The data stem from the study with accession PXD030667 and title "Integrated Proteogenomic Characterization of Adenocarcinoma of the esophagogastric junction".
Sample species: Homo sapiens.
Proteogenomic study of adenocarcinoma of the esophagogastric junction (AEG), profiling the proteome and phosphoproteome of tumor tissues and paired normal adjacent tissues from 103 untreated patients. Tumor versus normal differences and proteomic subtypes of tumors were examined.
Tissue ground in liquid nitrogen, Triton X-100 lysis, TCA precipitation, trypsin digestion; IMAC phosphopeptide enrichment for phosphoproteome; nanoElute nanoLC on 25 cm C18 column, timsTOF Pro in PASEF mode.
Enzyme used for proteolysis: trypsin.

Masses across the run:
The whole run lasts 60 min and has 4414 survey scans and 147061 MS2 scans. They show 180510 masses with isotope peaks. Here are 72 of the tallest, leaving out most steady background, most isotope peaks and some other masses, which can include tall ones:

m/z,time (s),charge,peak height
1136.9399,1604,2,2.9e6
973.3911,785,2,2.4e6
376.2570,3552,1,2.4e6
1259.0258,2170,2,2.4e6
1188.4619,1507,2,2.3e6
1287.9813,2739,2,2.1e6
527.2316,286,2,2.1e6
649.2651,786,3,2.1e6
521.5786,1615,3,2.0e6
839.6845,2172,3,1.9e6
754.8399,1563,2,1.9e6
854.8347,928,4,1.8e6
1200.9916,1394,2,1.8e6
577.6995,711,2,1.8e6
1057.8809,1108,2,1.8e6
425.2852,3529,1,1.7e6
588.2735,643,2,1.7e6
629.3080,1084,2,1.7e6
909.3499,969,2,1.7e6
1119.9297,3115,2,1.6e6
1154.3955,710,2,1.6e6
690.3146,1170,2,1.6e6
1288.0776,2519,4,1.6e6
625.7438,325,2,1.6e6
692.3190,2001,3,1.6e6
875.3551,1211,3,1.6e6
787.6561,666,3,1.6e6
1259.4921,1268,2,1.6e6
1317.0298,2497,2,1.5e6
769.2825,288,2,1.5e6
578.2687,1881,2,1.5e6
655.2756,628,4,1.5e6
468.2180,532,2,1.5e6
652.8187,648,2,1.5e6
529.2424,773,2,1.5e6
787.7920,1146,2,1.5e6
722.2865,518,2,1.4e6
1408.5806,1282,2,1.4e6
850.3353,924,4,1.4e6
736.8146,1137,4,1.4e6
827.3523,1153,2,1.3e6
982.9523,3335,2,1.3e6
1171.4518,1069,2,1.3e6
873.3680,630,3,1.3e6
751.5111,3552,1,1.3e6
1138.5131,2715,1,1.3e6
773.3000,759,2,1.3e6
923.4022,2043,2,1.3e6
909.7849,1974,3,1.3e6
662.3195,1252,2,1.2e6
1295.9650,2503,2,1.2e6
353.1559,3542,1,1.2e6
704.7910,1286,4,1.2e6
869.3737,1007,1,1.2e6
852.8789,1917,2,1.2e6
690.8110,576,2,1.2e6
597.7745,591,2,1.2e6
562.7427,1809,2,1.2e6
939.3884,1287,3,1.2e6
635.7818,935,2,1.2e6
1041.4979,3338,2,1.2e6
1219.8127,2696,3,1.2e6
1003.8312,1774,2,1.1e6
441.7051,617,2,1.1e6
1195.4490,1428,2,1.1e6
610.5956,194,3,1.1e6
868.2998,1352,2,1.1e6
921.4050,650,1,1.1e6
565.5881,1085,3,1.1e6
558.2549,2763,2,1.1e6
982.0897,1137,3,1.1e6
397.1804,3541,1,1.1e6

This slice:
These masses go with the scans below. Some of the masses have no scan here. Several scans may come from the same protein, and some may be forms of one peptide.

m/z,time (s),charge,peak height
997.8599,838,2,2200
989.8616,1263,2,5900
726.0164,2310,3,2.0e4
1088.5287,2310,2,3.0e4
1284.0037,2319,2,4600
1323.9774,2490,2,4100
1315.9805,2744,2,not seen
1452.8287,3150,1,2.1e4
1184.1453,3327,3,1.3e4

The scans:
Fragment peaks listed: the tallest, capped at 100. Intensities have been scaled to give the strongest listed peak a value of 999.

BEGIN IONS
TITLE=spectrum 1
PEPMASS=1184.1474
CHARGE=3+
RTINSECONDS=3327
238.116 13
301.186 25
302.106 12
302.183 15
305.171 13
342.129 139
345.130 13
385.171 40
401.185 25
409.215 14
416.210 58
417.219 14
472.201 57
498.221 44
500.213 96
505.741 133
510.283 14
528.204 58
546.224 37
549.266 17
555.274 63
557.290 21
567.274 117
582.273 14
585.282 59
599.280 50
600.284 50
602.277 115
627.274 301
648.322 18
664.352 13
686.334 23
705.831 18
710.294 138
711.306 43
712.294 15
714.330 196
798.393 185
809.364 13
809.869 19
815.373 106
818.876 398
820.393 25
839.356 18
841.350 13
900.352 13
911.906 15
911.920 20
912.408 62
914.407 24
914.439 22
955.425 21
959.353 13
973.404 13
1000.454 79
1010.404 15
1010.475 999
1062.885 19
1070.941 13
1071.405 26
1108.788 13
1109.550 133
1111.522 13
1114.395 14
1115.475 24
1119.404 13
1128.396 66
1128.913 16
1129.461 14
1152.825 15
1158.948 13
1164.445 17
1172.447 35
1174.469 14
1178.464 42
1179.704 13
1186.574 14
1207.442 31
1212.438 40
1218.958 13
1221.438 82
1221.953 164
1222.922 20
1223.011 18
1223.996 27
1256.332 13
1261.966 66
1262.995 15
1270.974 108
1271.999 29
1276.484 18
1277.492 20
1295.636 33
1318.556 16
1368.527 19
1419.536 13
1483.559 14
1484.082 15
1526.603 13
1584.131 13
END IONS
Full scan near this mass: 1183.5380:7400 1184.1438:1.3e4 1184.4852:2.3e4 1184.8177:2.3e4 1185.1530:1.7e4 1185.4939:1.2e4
Putative IDs:
1. TDPASLETGQDS[Phospho]EDDSGEPEDWVPDPVDADPGK, probability 75%
2. TDPASLETGQDSEDDS[Phospho]GEPEDWVPDPVDADPGK, probability 25%
The fragments leave the site open.
Fragment matches under the best match: 301.186 = y3, 342.129 = internal PED, 385.171 = b4, 416.210 = y4, 472.201 = b5, 498.221 = internal PVDAD, 505.741 = y10^2, 528.204 = internal PEDW, 555.274 = y11^2, 557.290 = a6, 567.274 = b6-18, 585.282 = b6, 602.277 = y6, 627.274 = internal PEDWV, 648.322 = y12^2, 686.334 = a7, 705.831 = y13^2, 714.330 = b7, 798.393 = y8, 809.869 = y15-18^2, 815.373 = b8, 818.876 = y15^2, 911.906 = y17^2, 955.425 = y18^2, 1000.454 = b10, 1010.475 = y10, 1109.550 = y11, 1115.475 = b11, 1178.464 = p-17^3, 1295.636 = y12, 1368.527 = y25^2, 1483.559 = y27^2

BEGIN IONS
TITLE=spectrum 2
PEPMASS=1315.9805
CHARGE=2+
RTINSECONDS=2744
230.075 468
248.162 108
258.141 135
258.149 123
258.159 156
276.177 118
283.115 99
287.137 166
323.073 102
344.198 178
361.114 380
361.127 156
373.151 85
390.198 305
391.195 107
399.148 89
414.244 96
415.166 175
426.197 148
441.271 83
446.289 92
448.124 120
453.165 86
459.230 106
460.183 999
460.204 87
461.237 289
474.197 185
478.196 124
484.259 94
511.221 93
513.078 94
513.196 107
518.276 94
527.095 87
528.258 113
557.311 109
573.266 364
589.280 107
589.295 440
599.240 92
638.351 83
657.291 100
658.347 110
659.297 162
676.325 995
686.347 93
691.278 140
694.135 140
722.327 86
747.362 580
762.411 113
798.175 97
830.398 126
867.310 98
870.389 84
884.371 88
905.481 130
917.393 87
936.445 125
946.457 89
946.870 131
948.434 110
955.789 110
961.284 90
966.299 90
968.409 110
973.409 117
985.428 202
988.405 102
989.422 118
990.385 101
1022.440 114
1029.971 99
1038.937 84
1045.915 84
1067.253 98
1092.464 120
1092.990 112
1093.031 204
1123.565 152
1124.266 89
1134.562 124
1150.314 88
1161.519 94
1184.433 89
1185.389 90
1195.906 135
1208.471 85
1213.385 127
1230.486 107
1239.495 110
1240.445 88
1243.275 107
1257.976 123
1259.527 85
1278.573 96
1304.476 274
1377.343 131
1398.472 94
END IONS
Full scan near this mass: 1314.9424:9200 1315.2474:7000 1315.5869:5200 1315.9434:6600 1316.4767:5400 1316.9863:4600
Putative IDs:
1. DNMVLIDS[Phospho]DDES[Phospho]DSGMASQADQK, probability 70%
2. DNMVLIDS[Phospho]DDESDS[Phospho]GMASQADQK, probability 25%
The fragments leave the site open.
Fragment matches under the best match: 230.075 = b2, 258.141 = y2-17, 344.198 = internal MVL, 361.114 = b3, 390.198 = y3, 441.271 = internal VLID, 460.183 = b4, 461.237 = y4, 573.266 = b5, 589.295 = y5, 659.297 = y6-17, 676.325 = y6, 686.347 = b6, 747.362 = y7, 870.389 = b8-98, 917.393 = y9-18, 985.428 = b9-98, 1022.440 = y10, 1304.476 = y12

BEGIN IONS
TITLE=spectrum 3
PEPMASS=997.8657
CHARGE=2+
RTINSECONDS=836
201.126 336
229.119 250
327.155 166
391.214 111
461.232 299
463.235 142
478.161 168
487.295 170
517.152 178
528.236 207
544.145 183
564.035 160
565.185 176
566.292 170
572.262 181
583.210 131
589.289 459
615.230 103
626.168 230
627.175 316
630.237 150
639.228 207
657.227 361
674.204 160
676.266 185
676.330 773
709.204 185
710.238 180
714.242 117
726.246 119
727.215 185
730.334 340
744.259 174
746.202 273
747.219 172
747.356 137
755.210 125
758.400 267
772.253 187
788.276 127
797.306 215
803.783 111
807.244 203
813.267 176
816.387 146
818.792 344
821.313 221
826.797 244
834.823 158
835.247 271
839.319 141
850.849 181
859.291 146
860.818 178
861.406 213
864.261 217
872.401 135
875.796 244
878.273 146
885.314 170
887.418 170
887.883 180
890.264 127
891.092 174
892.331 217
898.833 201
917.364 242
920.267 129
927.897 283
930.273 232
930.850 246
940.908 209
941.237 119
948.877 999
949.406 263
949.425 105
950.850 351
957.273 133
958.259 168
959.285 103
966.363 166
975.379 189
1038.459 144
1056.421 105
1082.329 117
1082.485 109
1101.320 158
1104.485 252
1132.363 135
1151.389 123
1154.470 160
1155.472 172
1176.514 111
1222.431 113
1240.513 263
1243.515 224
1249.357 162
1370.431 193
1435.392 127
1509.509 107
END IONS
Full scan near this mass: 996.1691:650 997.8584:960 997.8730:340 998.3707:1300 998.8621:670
Putative IDs:
1. IDS[Phospho]DDESDSGM[Oxidation]ASQADQK, probability 98%
Fragment matches: 201.126 = a2, 229.119 = b2, 461.232 = y4, 572.262 = y5-17, 589.289 = y5, 626.168 = b5, 657.227 = b6-98, 676.266 = y13-18^2, 676.330 = y6, 727.215 = a6, 730.334 = y7-17, 744.259 = b7-98, 747.356 = y7, 755.210 = b6, 834.823 = y16-98^2, 859.291 = b8-98, 887.418 = y9-64, 892.331 = y17-98^2, 948.877 = p-98^2, 957.273 = b8, 1038.459 = y10, 1101.320 = b10, 1176.514 = y12-64, 1240.513 = y12

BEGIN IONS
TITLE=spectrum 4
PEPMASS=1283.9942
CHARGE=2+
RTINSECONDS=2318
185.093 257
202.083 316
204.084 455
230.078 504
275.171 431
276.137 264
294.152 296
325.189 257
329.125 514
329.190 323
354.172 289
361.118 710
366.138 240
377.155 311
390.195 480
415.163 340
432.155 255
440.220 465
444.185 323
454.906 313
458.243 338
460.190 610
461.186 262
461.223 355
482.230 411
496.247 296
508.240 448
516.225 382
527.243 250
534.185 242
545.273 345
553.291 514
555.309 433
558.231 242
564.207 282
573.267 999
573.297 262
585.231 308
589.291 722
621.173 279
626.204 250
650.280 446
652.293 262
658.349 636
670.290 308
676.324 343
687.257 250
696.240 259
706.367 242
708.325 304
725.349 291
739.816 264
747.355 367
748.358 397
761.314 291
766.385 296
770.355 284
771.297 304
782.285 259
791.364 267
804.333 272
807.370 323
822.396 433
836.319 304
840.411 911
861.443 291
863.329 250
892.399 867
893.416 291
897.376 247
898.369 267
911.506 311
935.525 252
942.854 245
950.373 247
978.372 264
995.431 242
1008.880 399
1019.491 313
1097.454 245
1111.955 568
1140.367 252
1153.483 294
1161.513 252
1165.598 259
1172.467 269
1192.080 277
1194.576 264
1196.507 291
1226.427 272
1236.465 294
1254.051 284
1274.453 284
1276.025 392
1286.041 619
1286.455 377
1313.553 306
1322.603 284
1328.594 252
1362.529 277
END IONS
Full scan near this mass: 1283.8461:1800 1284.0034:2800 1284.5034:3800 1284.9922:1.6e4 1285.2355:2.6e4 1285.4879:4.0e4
Putative IDs:
1. DNMVLIDSDDES[Phospho]DSGM[Oxidation]ASQADQK, probability 50%
2. DNMVLIDS[Phospho]DDESDSGM[Oxidation]ASQADQK, probability 20%
3. DNMVLIDSDDESDS[Phospho]GM[Oxidation]ASQADQK, probability 15%
The fragments leave the site open.
Fragment matches under the best match: 202.083 = a2, 230.078 = b2, 275.171 = y2, 361.118 = b3, 390.195 = y3, 460.190 = b4, 545.273 = a5, 573.267 = b5, 589.291 = y5, 676.324 = y6, 747.355 = y7, 1153.483 = y11

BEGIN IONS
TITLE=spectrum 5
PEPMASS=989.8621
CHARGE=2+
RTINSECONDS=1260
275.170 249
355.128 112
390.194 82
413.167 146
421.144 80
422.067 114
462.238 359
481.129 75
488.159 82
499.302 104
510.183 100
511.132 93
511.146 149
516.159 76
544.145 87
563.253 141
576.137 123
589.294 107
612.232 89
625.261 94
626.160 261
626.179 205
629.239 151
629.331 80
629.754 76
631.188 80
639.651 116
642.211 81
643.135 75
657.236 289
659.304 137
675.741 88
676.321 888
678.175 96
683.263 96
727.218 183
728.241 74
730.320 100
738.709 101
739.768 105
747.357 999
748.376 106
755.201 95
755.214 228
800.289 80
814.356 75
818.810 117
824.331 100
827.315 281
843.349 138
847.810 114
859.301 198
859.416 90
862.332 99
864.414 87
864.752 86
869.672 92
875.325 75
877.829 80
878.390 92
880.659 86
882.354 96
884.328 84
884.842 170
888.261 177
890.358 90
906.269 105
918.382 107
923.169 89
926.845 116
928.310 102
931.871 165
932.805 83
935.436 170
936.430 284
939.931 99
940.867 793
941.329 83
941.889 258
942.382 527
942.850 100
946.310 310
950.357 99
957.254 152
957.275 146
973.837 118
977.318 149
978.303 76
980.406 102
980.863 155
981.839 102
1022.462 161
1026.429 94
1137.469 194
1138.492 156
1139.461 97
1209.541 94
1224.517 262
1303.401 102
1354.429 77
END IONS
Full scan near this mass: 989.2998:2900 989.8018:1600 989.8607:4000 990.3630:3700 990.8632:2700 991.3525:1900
Relative to scan 3, this peptide measures about 16.01 Da lighter. The peaks in common include that scan's b5, b6, b8, y5, y6 and y7. Shifted by that mass: that scan's y10 to 1022.462, y12 to 1224.517.
Putative IDs:
1. IDS[Phospho]DDESDSGMASQADQK, probability 99%
Fragment matches: 275.170 = y2, 390.194 = y3, 413.167 = b4-98, 511.146 = b4, 589.294 = y5, 626.179 = b5, 657.236 = b6-98, 659.304 = y6-17, 676.321 = y6, 727.218 = a6, 747.357 = y7, 755.214 = b6, 859.301 = b8-98, 878.390 = y8, 884.328 = y17-98^2, 918.382 = y9-17, 935.436 = y9, 940.867 = p-98^2, 946.310 = b9-98, 957.275 = b8, 980.863 = p-18^2, 1022.462 = y10, 1137.469 = y11, 1224.517 = y12, 1303.401 = b12

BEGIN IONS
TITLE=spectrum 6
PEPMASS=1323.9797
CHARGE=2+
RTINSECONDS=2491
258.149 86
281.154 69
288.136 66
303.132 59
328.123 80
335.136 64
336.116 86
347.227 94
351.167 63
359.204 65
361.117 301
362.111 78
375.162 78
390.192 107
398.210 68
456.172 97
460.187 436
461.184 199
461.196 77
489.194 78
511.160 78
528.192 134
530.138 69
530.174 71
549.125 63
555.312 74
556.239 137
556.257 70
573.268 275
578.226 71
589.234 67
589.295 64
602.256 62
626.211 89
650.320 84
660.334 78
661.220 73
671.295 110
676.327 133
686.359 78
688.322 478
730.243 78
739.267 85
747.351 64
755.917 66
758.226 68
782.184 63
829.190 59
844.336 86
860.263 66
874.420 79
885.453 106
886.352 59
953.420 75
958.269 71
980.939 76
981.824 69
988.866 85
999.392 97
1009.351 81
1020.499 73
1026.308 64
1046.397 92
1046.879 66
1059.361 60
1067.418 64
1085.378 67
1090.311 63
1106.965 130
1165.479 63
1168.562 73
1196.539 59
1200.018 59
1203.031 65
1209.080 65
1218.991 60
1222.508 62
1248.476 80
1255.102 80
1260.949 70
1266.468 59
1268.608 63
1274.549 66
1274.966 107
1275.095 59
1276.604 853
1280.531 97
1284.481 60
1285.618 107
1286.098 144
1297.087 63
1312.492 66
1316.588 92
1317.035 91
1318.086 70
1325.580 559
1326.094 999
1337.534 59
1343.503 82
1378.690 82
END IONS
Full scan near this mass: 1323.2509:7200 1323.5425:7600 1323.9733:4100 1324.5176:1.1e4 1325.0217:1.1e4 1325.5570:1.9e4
Putative IDs:
1. DNMVLIDS[Phospho]DDESDS[Phospho]GM[Oxidation]ASQADQK, probability 40%
2. DNMVLIDS[Phospho]DDES[Phospho]DSGM[Oxidation]ASQADQK, probability 35%
3. DNMVLIDSDDES[Phospho]DS[Phospho]GM[Oxidation]ASQADQK, probability 15%
The fragments leave the site open.
Fragment matches under the best match: 258.149 = y2-17, 361.117 = b3, 390.192 = y3, 460.187 = b4, 556.239 = b5-17, 573.268 = b5, 589.295 = y5, 676.327 = y6, 686.359 = b6, 747.351 = y7, 988.866 = y18-98^2, 1085.378 = y19-18^2, 1222.508 = y12-98, 1266.468 = y22^2, 1274.966 = p-98^2

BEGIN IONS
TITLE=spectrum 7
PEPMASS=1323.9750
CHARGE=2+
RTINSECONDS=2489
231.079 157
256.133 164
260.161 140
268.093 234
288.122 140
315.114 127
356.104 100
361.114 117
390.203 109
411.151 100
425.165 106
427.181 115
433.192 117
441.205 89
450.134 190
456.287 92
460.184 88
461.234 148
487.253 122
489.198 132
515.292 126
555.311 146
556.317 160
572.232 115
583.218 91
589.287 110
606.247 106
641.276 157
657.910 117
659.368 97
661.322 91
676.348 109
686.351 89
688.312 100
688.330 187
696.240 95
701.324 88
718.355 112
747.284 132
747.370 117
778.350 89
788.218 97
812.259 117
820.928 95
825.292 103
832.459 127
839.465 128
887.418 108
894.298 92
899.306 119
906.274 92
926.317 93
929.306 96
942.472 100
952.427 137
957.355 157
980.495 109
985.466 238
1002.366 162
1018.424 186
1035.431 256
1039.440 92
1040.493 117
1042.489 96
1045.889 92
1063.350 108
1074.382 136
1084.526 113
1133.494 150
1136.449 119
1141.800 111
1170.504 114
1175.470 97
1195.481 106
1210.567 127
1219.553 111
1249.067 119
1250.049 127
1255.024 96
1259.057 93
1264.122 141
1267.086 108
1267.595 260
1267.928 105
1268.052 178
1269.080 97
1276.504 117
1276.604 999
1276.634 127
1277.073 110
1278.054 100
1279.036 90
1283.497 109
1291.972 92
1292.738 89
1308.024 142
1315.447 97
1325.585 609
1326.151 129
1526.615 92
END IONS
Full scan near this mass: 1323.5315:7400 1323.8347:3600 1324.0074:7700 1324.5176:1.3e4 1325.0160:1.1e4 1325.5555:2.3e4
Putative IDs:
1. DNMVLIDSDDES[Phospho]DS[Phospho]GM[Oxidation]ASQADQK, probability 35%
2. DNMVLIDS[Phospho]DDES[Phospho]DSGM[Oxidation]ASQADQK, probability 15%
3. DNMVLIDS[Phospho]DDESDS[Phospho]GM[Oxidation]ASQADQK, probability 15%
4. DNMVLIDSDDESDS[Phospho]GM[Oxidation]AS[Phospho]QADQK, probability 10%
The fragments leave the site open.
Fragment matches under the best match: 361.114 = b3, 390.203 = y3, 460.184 = b4, 461.234 = y4, 589.287 = y5, 686.351 = b6, 747.370 = y7, 887.418 = y9-64, 1291.972 = p-64^2, 1315.447 = p-17^2

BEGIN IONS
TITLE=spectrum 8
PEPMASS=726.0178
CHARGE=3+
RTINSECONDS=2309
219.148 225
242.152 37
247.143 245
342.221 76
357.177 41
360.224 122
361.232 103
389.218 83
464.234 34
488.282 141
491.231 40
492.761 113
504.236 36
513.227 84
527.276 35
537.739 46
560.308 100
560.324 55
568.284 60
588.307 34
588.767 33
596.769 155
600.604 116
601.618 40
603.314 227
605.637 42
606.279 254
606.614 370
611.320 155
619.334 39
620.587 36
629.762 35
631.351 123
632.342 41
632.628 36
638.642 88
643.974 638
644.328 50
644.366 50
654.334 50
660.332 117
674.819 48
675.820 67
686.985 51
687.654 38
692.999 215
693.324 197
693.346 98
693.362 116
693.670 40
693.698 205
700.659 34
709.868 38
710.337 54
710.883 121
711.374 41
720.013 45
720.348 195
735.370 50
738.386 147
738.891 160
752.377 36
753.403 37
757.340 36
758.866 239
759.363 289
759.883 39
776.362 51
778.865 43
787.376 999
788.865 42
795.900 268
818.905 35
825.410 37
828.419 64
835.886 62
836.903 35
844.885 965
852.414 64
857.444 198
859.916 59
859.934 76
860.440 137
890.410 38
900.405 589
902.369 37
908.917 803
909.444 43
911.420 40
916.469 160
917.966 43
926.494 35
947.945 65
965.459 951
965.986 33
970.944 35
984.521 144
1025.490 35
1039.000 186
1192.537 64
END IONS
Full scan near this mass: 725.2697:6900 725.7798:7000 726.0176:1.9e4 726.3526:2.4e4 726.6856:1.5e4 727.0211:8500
Putative IDs:
1. VFLQDGPARPAS[Phospho]PEAGNTLR, probability 99%
Fragment matches: 219.148 = a2, 247.143 = b2, 342.221 = b3-18, 357.177 = internal LQD, 360.224 = b3, 389.218 = internal FLQ, 488.282 = b4, 492.761 = b9^2, 560.308 = y5, 596.769 = y11^2, 603.314 = b5, 606.279 = y17^3, 606.614 = y17^3+i, 611.320 = b12-98^2, 631.351 = y6, 632.342 = a6, 643.974 = y18^3, 660.332 = b6, 674.819 = y12^2, 692.999 = y19^3, 693.362 = p-98^3, 693.698 = p-98^3+i, 709.868 = y14-98^2, 710.337 = y13^2, 720.013 = p-18^3, 720.348 = p-17^3, 738.386 = y15-98^2, 738.891 = y15-98^2+i, 758.866 = y14^2, 759.363 = y14^2+i, 759.883 = b15-98^2, 778.865 = y15-17^2, 787.376 = y15^2, 795.900 = y16-98^2, 828.419 = b8, 835.886 = y16-18^2, 844.885 = y16^2, 857.444 = y8, 859.934 = y17-98^2, 860.440 = y17-98^2+i, 900.405 = y17-17^2, 908.917 = y17^2, 916.469 = y18-98^2, 965.459 = y18^2, 984.521 = b9, 1039.000 = y19^2, 1192.537 = y11

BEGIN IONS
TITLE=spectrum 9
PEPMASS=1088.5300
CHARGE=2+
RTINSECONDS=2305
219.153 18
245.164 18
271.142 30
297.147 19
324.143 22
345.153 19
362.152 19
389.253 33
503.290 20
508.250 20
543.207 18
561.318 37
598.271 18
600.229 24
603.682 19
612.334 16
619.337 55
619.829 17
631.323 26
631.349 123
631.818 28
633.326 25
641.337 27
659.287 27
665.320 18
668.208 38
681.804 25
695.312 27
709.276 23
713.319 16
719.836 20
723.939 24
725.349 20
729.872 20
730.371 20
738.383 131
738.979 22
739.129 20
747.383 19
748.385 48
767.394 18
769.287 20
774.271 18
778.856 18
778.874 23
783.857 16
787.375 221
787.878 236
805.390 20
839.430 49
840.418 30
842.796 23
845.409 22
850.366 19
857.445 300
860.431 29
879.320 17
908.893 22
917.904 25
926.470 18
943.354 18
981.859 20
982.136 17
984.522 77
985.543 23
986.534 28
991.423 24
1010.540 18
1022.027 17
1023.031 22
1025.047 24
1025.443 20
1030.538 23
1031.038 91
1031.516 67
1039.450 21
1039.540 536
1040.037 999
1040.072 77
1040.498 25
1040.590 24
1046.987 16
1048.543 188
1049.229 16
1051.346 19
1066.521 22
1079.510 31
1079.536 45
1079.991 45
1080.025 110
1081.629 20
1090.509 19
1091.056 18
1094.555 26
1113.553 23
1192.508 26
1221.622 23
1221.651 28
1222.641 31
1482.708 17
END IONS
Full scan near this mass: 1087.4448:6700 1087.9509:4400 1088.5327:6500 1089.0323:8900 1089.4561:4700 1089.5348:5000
The same neutral mass as scan 8, in a different charge state and at about the same time. Recurring here: scan 8's b9, y6, y8 and y15^2.
Putative IDs:
1. VFLQDGPARPAS[Phospho]PEAGNTLR, probability 90%
Fragment matches: 389.253 = y3, 503.290 = y4, 631.349 = y6, 738.383 = y15-98^2, 778.856 = y15-17^2, 787.375 = y15^2, 787.878 = y15^2+i, 839.430 = y8-18, 840.418 = y8-17, 857.445 = y8, 926.470 = y9-98, 984.522 = b9, 1039.540 = p-98^2, 1040.037 = p-98^2+i, 1094.555 = y11-98

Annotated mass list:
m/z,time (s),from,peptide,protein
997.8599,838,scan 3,IDS[Phospho]DDESDSGM[Oxidation]ASQADQK,ANAPC2
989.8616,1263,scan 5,IDS[Phospho]DDESDSGMASQADQK,ANAPC2
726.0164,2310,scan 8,VFLQDGPARPAS[Phospho]PEAGNTLR,ANAPC2
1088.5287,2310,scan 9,VFLQDGPARPAS[Phospho]PEAGNTLR,ANAPC2
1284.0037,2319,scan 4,DNMVLIDSDDES[Phospho]DSGM[Oxidation]ASQADQK (site uncertain),ANAPC2
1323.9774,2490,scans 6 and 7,DNMVLIDS[Phospho]DDESDS[Phospho]GM[Oxidation]ASQADQK (site uncertain),ANAPC2
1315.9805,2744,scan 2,DNMVLIDS[Phospho]DDES[Phospho]DSGMASQADQK (site uncertain),ANAPC2
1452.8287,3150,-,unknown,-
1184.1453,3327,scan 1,TDPASLETGQDS[Phospho]EDDSGEPEDWVPDPVDADPGK (site uncertain),ANAPC2

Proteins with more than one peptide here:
- Scans 1, 2, 3, 4, 5, 6, 8 and 9: 4 peptides of Anaphase-promoting complex subunit 2 (ANAPC2, Q9UJX6). These scans cover residues 303-322, 459-491 and 725-747 of its 822 residues. Scan 7 may belong here too.